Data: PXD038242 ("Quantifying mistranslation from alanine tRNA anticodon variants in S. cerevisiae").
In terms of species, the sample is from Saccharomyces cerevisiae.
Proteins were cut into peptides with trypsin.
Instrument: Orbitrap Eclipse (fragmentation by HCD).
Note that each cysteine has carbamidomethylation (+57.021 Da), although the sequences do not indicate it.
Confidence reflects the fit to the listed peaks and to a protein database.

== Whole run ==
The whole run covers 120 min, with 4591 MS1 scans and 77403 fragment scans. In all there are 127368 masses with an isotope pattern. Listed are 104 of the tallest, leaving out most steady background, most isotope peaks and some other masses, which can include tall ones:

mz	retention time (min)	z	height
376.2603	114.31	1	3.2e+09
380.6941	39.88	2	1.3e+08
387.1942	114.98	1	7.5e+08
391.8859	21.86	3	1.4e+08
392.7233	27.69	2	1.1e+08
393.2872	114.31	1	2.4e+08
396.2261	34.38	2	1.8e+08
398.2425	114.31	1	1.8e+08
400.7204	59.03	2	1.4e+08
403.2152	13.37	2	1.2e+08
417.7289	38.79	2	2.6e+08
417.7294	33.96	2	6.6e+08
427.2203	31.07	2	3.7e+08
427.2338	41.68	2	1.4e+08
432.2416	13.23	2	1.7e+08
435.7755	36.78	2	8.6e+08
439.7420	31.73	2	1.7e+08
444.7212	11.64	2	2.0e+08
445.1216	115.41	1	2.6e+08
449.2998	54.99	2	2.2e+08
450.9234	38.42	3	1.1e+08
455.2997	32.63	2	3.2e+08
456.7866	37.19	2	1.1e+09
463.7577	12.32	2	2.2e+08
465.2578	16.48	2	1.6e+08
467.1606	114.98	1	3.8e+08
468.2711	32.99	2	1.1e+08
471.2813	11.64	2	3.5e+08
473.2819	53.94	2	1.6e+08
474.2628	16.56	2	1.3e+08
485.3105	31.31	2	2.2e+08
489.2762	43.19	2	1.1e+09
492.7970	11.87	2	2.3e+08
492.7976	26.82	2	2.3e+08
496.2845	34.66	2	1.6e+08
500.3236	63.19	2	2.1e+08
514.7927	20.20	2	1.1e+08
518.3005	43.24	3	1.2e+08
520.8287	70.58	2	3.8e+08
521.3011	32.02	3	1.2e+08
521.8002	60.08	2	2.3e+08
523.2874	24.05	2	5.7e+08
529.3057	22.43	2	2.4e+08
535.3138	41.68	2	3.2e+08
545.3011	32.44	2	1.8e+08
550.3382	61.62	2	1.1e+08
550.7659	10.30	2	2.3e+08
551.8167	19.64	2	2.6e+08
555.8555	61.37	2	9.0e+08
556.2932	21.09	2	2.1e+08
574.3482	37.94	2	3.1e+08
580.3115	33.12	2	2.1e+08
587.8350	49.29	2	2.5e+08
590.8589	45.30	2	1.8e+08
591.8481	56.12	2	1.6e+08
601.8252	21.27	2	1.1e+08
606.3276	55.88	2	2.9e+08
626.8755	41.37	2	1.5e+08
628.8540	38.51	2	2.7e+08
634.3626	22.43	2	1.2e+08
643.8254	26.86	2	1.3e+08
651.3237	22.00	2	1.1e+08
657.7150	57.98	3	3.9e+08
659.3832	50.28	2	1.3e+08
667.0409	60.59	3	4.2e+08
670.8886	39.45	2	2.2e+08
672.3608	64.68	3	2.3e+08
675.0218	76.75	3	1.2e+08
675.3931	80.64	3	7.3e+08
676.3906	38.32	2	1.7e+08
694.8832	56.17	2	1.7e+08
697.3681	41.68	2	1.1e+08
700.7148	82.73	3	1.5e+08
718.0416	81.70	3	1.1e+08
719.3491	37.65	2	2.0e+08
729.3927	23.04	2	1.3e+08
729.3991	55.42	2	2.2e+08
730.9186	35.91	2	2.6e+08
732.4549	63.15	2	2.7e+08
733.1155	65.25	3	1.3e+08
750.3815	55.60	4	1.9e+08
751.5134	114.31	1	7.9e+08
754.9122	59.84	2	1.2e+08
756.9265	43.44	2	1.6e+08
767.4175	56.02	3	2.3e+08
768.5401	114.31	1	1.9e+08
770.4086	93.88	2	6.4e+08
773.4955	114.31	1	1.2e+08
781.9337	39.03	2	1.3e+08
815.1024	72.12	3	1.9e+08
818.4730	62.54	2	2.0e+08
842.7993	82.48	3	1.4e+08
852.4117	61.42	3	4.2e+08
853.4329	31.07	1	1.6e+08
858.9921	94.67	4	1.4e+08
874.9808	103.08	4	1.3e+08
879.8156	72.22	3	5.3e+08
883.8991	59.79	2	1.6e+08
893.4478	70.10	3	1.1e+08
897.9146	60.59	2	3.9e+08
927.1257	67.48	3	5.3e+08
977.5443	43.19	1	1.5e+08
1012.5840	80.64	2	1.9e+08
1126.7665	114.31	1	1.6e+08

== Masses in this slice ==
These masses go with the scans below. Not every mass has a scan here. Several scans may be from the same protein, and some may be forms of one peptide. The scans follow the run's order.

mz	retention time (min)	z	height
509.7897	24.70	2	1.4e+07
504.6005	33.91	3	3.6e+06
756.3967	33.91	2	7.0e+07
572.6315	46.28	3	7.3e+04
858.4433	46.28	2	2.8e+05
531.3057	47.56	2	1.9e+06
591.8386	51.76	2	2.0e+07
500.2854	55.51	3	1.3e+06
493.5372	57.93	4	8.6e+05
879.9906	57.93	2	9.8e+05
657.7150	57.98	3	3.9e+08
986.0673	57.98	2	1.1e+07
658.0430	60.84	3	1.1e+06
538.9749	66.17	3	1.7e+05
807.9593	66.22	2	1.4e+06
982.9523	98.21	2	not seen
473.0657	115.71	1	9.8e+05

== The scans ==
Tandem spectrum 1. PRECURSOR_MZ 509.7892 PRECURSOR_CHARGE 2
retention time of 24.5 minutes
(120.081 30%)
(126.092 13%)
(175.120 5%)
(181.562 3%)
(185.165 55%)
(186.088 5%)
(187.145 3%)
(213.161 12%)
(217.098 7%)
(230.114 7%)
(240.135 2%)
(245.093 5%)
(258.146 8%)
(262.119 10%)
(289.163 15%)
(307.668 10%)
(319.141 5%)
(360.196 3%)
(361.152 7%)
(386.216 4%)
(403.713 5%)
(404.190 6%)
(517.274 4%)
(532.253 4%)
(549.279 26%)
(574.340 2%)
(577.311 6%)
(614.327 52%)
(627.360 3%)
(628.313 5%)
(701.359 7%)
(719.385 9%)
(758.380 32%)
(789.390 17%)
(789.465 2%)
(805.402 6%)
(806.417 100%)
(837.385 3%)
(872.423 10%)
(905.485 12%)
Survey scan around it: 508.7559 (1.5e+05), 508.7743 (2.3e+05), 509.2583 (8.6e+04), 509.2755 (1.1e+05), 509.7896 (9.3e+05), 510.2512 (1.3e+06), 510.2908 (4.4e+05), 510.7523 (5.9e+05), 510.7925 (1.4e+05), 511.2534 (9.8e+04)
Fragment ions:
230.114,y2 +PN
386.216,y3 +R
549.279,y4 +Y
719.385,y5 +K[Acetyl]
360.196,y5^2
806.417,y6 +S
403.713,y6^2
905.485,y7 +V
213.161,b2 +LV
789.465,b6
532.253,y4-17
789.390,y6-17
185.165,a2
240.135,int(SK[Acetyl]-18)
258.146,int(SK[Acetyl])
577.311,int(SK[Acetyl]YR)
126.092,K(ac)-17 immonium
Candidates:
* LVSK[Acetyl]YRPN (confidence 0.99)
Protein: Pyruvate kinase 1 (CDC19, P00549)

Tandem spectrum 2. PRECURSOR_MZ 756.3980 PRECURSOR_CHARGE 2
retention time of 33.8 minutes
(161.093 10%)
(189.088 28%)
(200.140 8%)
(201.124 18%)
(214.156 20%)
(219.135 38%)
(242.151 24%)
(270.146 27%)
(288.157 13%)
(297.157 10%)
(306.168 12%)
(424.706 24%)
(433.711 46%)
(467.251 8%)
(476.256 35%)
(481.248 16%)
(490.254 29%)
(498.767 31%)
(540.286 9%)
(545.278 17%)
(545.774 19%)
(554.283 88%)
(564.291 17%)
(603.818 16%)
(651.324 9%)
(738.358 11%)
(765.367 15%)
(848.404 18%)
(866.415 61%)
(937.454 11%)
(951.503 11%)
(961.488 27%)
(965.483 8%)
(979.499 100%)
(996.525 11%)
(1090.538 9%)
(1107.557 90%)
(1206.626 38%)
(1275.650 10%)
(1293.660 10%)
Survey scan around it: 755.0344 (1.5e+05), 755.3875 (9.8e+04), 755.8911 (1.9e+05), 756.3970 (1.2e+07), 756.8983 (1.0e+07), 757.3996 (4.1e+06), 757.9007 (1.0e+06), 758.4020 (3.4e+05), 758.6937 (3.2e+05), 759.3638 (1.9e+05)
Fragment ions:
219.135,y2 +TV
306.168,y3 +S
242.151,b2 +K[Acetyl]A
564.291,b6
651.324,b7 +S
765.367,b8 +N
866.415,b9 +T
433.711,b9^2
979.499,b10 +L
490.254,b10^2
1107.557,b11 +Q
554.283,b11^2
1206.626,b12 +V
603.818,b12^2
1293.660,b13 +S
201.124,y2-18
288.157,y3-18
848.404,b9-18
424.706,b9-18^2
961.488,b10-18
481.248,b10-18^2
1090.538,b11-17
545.278,b11-18^2
545.774,b11-17^2
1275.650,b13-18
214.156,a2
951.503,a10
161.093,int(ST-28)
189.088,int(ST)
Candidates:
* K[Acetyl]AGAGHSNTLQVSTV (confidence 0.95)
Protein: Pyruvate kinase 1 (CDC19, P00549)

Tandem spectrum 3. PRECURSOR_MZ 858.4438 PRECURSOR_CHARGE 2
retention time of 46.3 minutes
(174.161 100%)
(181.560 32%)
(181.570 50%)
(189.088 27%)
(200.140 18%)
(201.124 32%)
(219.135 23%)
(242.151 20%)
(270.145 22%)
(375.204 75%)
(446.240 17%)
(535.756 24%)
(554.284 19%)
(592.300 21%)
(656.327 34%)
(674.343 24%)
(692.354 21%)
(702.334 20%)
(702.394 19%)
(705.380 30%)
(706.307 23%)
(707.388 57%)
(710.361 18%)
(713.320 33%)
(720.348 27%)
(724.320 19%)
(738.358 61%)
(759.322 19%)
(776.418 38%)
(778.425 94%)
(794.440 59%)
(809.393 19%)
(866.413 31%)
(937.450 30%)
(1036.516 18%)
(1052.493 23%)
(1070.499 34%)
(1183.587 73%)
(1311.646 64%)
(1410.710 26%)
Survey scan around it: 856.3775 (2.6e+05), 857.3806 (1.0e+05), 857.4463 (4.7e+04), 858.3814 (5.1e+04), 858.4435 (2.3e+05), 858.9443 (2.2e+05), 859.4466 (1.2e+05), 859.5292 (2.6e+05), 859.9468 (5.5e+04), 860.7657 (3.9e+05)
Relative to scan 2, the neutral mass is about 204.09 Da heavier. Shared peaks include scan 2's y2. Moved by the same mass, divided by the ion's charge: that scan's b2 to 446.240 (b4 here), b9 to 1070.499 (b11 here), b9^2 to 535.756 (b11^2 here), b10 to 1183.587 (b12 here), b10^2 to 592.300 (b12^2 here).
Fragment ions:
219.135,y2 +TV
375.204,b3 +GFK[Acetyl]
446.240,b4 +A
1070.499,b11
535.756,b11^2
1183.587,b12 +L
592.300,b12^2
1311.646,b13 +Q
656.327,b13^2
1410.710,b14 +V
201.124,y2-18
1052.493,b11-18
Candidates:
* GFK[Acetyl]AGAGHSNTLQVSTV (confidence 0.90)
Protein: Pyruvate kinase 1 (CDC19, P00549)

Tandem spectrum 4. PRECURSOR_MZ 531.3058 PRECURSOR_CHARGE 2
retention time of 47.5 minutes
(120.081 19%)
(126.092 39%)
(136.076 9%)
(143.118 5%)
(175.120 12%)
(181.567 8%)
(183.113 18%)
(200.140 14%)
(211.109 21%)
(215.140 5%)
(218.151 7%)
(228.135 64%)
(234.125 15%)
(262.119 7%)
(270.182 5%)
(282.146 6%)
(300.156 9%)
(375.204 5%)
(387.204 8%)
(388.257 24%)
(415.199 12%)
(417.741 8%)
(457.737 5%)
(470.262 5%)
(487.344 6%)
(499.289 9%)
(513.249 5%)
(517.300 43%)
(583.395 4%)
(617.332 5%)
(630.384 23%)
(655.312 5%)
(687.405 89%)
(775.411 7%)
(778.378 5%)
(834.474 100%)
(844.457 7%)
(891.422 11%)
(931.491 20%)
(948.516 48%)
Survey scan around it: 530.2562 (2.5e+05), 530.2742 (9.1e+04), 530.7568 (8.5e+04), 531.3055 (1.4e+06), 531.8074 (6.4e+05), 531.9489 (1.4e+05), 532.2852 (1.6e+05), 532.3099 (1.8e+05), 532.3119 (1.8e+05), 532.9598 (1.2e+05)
Fragment ions:
218.151,y2 +AK
388.257,y3 +K[Acetyl]
517.300,y4 +E
630.384,y5 +I
687.405,y6 +G
834.474,y7 +F
417.741,y7^2
948.516,y8 +N
228.135,b2 +IN
375.204,b3 +F
844.457,b7
499.289,y4-18
931.491,y8-17
211.109,b2-17
415.199,b4-17
200.140,a2
234.125,int(NF-28)
262.119,int(NF)
282.146,int(EK[Acetyl]-18)
300.156,int(EK[Acetyl])
470.262,int(GIEK[Acetyl])
120.081,F immonium
126.092,K(ac)-17 immonium
143.118,K(ac) immonium
Candidates:
* INFGIEK[Acetyl]AK (confidence 0.95)
* INFGIEKAK[Acetyl] (confidence 0.05)
The peaks do not settle the modification site.
Protein: Pyruvate kinase 1 (CDC19, P00549)

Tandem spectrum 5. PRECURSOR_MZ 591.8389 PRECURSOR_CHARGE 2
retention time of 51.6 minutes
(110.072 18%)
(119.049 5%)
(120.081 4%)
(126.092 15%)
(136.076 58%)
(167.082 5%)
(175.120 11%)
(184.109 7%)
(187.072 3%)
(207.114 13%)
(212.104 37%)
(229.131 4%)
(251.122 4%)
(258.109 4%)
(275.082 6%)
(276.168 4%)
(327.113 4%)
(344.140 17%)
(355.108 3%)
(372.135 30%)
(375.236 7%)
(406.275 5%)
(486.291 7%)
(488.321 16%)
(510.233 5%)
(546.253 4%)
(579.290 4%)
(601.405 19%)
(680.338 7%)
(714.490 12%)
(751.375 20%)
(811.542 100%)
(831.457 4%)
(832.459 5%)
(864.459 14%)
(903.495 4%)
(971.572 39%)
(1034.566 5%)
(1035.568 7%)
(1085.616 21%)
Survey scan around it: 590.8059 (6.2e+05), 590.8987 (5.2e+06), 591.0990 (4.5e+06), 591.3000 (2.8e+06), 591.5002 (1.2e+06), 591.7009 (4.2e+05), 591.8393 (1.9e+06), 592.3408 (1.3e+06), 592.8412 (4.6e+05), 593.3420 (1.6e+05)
Fragment ions:
175.120,y1 +R
276.168,y2 +T
375.236,y3 +V
488.321,y4 +L
601.405,y5 +I
714.490,y6 +I
811.542,y7 +P
406.275,y7^2
971.572,y8 +C
486.291,y8^2
1085.616,y9 +N
212.104,b2 +PN
372.135,b3 +C
355.108,b3-17
184.109,a2
344.140,a3
275.082,int(NC)
Candidates:
* PNCPIILVTR (confidence 0.99)
Protein: Pyruvate kinase 1 (CDC19, P00549)

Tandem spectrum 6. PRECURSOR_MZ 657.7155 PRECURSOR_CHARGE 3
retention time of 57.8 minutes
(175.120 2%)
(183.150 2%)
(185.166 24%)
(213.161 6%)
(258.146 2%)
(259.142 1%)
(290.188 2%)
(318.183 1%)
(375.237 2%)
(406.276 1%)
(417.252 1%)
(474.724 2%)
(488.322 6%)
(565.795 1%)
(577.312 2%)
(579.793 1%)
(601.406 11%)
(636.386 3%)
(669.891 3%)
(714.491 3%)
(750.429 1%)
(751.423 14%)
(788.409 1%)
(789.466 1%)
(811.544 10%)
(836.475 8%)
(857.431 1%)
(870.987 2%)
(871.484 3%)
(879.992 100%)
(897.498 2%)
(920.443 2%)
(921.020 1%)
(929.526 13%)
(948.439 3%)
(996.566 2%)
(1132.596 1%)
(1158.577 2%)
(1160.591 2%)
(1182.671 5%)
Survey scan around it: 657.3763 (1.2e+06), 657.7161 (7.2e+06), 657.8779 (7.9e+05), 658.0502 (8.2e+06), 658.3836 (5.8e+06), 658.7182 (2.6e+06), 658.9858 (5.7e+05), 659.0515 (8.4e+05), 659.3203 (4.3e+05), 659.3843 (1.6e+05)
Relative to scan 1, this peptide measures about 952.56 Da heavier. Shared peaks include scan 1's b2 and b6. Moved by the same mass, divided by the ion's charge: scan 1's y2 to 1182.671 (y10 here), y5^2 to 836.475 (y13^2 here), y6^2 to 879.992 (y14^2 here).
Fragment ions:
175.120,y1 +R
375.237,y3 +VT
488.322,y4 +L
601.406,y5 +I
714.491,y6 +I
811.544,y7 +P
406.276,y7^2
1182.671,y10 +PNC
669.891,y11^2 +R
751.423,y12^2 +Y
836.475,y13^2 +K[Acetyl]
879.992,y14^2 +S
929.526,y15^2 +V
213.161,b2 +LV
789.466,b6
1160.591,b9 +PNC
259.142,y2-17
870.987,y14-18^2
871.484,y14-17^2
921.020,y15-17^2
185.166,a2
1132.596,a9
258.146,int(SK[Acetyl])
577.312,int(SK[Acetyl]YR)
Candidates:
* LVSK[Acetyl]YRPNCPIILVTR (confidence 0.99)
Protein: Pyruvate kinase 1 (CDC19, P00549)

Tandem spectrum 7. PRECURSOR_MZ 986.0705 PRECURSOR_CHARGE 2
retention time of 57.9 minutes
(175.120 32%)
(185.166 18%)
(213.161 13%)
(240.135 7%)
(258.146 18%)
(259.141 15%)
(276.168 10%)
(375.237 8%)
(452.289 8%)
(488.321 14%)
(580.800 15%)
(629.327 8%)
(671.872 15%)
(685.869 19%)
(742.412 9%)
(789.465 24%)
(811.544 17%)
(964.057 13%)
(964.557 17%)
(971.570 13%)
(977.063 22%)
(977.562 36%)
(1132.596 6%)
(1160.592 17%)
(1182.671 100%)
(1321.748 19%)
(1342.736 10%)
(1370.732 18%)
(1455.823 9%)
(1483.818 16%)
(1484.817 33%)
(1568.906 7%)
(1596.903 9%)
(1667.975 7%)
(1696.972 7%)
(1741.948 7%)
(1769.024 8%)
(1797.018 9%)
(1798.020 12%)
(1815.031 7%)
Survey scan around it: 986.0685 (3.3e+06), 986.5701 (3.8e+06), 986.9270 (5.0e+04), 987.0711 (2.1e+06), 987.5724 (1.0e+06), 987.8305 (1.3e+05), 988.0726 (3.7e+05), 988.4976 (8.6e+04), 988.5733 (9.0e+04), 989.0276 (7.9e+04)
Same neutral mass as scan 6, at another charge and at about the same time. The peaks in common include scan 6's b2, b6, b9, y1, y3, y4, y7 and y10.
Fragment ions:
175.120,y1 +R
276.168,y2 +T
375.237,y3 +V
488.321,y4 +L
811.544,y7 +PII
971.570,y8 +C
1182.671,y10 +PN
213.161,b2 +LV
789.465,b6
1160.592,b9 +PNC
580.800,b9^2
629.327,b10^2 +P
1370.732,b11 +I
685.869,b11^2
1483.818,b12 +I
742.412,b12^2
1596.903,b13 +L
1797.018,b15 +VT
259.141,y2-17
1321.748,y11-17
1484.817,y12-17
1741.948,y14-17
452.289,b4-18
185.166,a2
1132.596,a9
1342.736,a11
1455.823,a12
1568.906,a13
1769.024,a15
977.063,precursor-18^2
977.562,precursor-17^2
240.135,int(SK[Acetyl]-18)
258.146,int(SK[Acetyl])
1798.020,b15 13C
Candidates:
* LVSK[Acetyl]YRPNCPIILVTR (confidence 0.99)
Protein: Pyruvate kinase 1 (CDC19, P00549)

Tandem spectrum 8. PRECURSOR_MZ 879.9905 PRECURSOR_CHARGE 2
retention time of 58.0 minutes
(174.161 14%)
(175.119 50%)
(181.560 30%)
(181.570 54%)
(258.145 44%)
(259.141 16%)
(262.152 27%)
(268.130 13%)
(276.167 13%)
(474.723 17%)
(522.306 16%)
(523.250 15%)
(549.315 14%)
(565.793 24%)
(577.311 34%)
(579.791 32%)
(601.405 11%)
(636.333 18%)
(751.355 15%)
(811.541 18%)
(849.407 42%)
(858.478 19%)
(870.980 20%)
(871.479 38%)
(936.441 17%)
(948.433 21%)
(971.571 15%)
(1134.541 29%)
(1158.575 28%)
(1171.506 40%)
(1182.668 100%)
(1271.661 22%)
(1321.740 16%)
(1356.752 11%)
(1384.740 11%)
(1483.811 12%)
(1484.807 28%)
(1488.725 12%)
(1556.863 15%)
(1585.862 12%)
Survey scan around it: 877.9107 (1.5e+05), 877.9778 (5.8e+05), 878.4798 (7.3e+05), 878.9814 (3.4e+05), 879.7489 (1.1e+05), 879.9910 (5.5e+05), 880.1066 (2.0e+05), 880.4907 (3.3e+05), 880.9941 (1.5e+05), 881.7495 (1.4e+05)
Against scan 6, this peptide measures about 212.16 Da lighter. Recurring here: scan 6's y1, y5, y7 and y10. Shifted by that mass: scan 6's b6 to 577.311 (b4 here), b9 to 948.433 (b7 here), y4 to 276.167 (y2 here).
Fragment ions:
175.119,y1 +R
276.167,y2 +T
601.405,y5 +ILV
811.541,y7 +PI
971.571,y8 +C
1182.668,y10 +PN
258.145,b2 +SK[Acetyl]
577.311,b4 +YR
948.433,b7 +PNC
474.723,b7^2
523.250,b8^2 +P
1158.575,b9 +I
579.791,b9^2
1271.661,b10 +I
636.333,b10^2
1384.740,b11 +L
1483.811,b12 +V
259.141,y2-17
1321.740,y11-17
1484.807,y12-17
549.315,a4
1356.752,a11
870.980,precursor-18^2
871.479,precursor-17^2
Candidates:
* SK[Acetyl]YRPNCPIILVTR (confidence 0.90)
* [Acetyl]-SKYRPNCPIILVTR (confidence 0.05)
The peaks do not settle the modification site.
Protein: Pyruvate kinase 1 (CDC19, P00549)

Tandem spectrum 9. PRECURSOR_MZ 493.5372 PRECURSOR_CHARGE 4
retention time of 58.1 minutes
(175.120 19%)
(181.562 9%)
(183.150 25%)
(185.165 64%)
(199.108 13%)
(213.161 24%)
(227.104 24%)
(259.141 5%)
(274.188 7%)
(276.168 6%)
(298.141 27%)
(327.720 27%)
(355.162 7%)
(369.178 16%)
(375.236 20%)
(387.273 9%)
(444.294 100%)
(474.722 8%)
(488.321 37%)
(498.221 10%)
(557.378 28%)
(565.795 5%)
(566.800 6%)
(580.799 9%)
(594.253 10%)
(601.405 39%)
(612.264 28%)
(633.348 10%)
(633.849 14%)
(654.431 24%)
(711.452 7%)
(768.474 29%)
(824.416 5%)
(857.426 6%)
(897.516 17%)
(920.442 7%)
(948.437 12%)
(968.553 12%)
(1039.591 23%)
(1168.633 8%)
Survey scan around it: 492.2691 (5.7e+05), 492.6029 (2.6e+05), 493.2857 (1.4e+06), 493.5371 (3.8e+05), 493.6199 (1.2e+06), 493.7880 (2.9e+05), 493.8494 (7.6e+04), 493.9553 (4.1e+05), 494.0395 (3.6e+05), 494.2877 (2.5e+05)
The same neutral mass as scan 6, at another charge and at about the same time. The peaks in common include that scan's b2, y1, y3, y4 and y5.
Fragment ions:
175.120,y1 +R
276.168,y2 +T
375.236,y3 +V
488.321,y4 +L
601.405,y5 +I
213.161,b2 +LV
580.799,b9^2
259.141,y2-17
185.165,a2
Candidates:
* LVSK[Acetyl]YRPNCPIILVTR (confidence 0.90)
Protein: Pyruvate kinase 1 (CDC19, P00549)

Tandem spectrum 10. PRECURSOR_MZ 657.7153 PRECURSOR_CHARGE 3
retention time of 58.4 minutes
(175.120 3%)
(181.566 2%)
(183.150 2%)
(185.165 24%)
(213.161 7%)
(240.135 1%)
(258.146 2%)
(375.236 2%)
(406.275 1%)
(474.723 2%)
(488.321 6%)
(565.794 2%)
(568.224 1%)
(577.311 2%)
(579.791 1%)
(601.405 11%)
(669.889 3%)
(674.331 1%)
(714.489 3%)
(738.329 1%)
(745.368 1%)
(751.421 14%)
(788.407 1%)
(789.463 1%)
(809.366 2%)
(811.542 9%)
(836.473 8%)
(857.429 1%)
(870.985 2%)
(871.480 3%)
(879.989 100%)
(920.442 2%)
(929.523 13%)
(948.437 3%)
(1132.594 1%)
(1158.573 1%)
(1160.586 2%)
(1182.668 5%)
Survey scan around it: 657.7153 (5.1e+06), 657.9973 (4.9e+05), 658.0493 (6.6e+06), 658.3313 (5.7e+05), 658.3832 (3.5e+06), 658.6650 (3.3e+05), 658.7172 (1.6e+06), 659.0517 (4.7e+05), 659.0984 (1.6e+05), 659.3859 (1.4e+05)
The same precursor as scan 6. Recurring here: that scan's y7, y7^2, y10, y11^2, y12^2, y13^2, y14^2 and y15^2.
Fragment ions:
175.120,y1 +R
375.236,y3 +VT
488.321,y4 +L
601.405,y5 +I
714.489,y6 +I
811.542,y7 +P
406.275,y7^2
1182.668,y10 +PNC
669.889,y11^2 +R
751.421,y12^2 +Y
836.473,y13^2 +K[Acetyl]
879.989,y14^2 +S
929.523,y15^2 +V
213.161,b2 +LV
789.463,b6
1160.586,b9 +PNC
870.985,y14-18^2
871.480,y14-17^2
185.165,a2
1132.594,a9
240.135,int(SK[Acetyl]-18)
258.146,int(SK[Acetyl])
577.311,int(SK[Acetyl]YR)
Candidates:
* LVSK[Acetyl]YRPNCPIILVTR (confidence 0.99)
Protein: Pyruvate kinase 1 (CDC19, P00549)

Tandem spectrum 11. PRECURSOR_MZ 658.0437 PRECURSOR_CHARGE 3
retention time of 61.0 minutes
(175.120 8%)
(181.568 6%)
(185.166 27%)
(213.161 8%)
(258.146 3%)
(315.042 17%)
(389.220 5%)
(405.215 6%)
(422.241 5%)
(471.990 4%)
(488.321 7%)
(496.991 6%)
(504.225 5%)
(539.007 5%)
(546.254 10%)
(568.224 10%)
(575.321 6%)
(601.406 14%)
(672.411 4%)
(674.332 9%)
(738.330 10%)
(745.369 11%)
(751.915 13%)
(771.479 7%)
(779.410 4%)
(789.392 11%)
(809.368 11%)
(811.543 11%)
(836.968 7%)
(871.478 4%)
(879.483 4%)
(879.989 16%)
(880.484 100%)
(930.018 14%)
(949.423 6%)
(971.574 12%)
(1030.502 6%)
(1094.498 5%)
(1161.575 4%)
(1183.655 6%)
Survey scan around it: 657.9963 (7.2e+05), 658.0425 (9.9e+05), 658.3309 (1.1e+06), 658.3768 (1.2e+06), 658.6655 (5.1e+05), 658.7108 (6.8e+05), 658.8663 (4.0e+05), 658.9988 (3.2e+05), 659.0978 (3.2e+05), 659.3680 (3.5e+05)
Relative to scan 7, this peptide measures about 0.98 Da heavier. Recurring here: that scan's b2, y1, y4, y7 and y8. Moved by the same mass: that scan's b9 to 1161.575.
Fragment ions:
175.120,y1 +R
488.321,y4 +LVT
601.406,y5 +I
811.543,y7 +PI
971.574,y8 +C
836.968,y13^2
880.484,y14^2 +S
930.018,y15^2 +V
213.161,b2 +LV
1161.575,b9
871.478,y14-18^2
185.166,a2
Candidates:
* LVSK[Carbamyl]YRPNCPIILVTR (confidence 0.85)
Protein: Pyruvate kinase 1 (CDC19, P00549)

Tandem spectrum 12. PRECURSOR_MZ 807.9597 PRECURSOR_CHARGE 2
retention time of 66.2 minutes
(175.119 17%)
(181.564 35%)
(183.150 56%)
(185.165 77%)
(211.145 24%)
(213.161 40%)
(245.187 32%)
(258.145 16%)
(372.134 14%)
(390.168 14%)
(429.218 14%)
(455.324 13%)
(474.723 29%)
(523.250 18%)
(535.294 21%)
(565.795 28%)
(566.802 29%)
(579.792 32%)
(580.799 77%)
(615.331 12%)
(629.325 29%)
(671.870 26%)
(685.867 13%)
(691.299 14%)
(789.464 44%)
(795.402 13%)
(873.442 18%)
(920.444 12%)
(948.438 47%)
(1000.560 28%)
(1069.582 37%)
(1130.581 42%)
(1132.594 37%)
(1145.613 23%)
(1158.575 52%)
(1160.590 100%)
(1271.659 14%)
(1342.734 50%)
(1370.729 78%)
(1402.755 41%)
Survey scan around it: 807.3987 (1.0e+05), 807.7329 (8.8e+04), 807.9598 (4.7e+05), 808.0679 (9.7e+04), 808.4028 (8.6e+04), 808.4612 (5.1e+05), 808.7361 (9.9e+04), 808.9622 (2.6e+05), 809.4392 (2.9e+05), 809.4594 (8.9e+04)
Relative to scan 9, the neutral mass is about 356.21 Da lighter. The peaks in common include that scan's b2 and b9^2. Moved by the same mass: scan 9's y5 to 245.187 (y2 here).
Fragment ions:
245.187,y2 +IL
455.324,y4 +PI
1145.613,y9
1402.755,y11 +SK[Acetyl]
213.161,b2 +LV
789.464,b6
1000.560,b8 +PN
1160.590,b9 +C
580.799,b9^2
629.325,b10^2 +P
1370.729,b11 +I
685.867,b11^2
185.165,a2
1132.594,a9
1342.734,a11
183.150,int(PI-28)
211.145,int(PI)
258.145,int(SK[Acetyl])
372.134,int(PNC)
Candidates:
* LVSK[Acetyl]YRPNCPIIL (confidence 0.99)
Protein: Pyruvate kinase 1 (CDC19, P00549)

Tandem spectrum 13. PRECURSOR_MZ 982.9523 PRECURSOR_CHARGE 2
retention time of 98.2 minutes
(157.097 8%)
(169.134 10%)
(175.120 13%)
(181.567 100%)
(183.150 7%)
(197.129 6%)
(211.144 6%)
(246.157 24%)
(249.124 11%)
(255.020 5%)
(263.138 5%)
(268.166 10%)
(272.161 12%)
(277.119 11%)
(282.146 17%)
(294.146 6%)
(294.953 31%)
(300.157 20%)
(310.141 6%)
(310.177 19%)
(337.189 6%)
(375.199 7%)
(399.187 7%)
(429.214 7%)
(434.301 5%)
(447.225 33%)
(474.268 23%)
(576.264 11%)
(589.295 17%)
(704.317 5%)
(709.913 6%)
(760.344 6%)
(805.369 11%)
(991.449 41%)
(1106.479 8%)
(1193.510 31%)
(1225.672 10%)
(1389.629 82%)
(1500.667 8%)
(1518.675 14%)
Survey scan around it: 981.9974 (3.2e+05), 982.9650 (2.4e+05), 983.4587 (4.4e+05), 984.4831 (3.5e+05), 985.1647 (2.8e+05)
Fragment ions:
175.120,y1 +R
246.157,y2 +A
375.199,y3 +E
474.268,y4 +V
589.295,y5 +D
704.317,y6 +D
805.369,y7 +T
991.449,y8 +W
1106.479,y9 +D
1193.510,y10 +S
1389.629,y12 +PV
1518.675,y13 +E
277.119,b2 +FE
447.225,b3 +K[Acetyl]
576.264,b4 +E
1500.667,y13-18
429.214,b3-18
249.124,a2
169.134,int(PV-28)
197.129,int(PV)
272.161,int(EK[Acetyl]-28)
282.146,int(EK[Acetyl]-18)
300.157,int(EK[Acetyl])
399.187,int(PVSD)
Candidates:
* FEK[Acetyl]EPVSDWTDDVEAR (confidence 0.99)
Protein: Pyruvate kinase 1 (CDC19, P00549)

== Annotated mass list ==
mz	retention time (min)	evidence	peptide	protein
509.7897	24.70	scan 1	LVSK[Acetyl]YRPN	CDC19
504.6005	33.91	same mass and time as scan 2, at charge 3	K[Acetyl]AGAGHSNTLQVSTV	CDC19
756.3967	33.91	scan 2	K[Acetyl]AGAGHSNTLQVSTV	CDC19
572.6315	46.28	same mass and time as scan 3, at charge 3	GFK[Acetyl]AGAGHSNTLQVSTV	CDC19
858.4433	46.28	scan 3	GFK[Acetyl]AGAGHSNTLQVSTV	CDC19
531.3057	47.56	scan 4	INFGIEK[Acetyl]AK (site uncertain)	CDC19
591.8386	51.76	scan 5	PNCPIILVTR	CDC19
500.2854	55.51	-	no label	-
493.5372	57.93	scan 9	LVSK[Acetyl]YRPNCPIILVTR	CDC19
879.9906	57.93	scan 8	SK[Acetyl]YRPNCPIILVTR (site uncertain)	CDC19
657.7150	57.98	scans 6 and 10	LVSK[Acetyl]YRPNCPIILVTR	CDC19
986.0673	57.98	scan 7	LVSK[Acetyl]YRPNCPIILVTR	CDC19
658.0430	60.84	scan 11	LVSK[Carbamyl]YRPNCPIILVTR	CDC19
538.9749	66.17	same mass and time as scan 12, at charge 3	LVSK[Acetyl]YRPNCPIIL	CDC19
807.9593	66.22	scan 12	LVSK[Acetyl]YRPNCPIIL	CDC19
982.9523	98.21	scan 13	FEK[Acetyl]EPVSDWTDDVEAR	CDC19
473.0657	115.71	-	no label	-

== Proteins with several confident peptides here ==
- Scans 1, 2, 3, 4, 5, 6, 7, 8, 9, 10, 11, 12 and 13: 9 peptides of Pyruvate kinase 1 (CDC19, P00549). These scans cover residues 410-425, 444-468 and 484-500 of its 500 residues.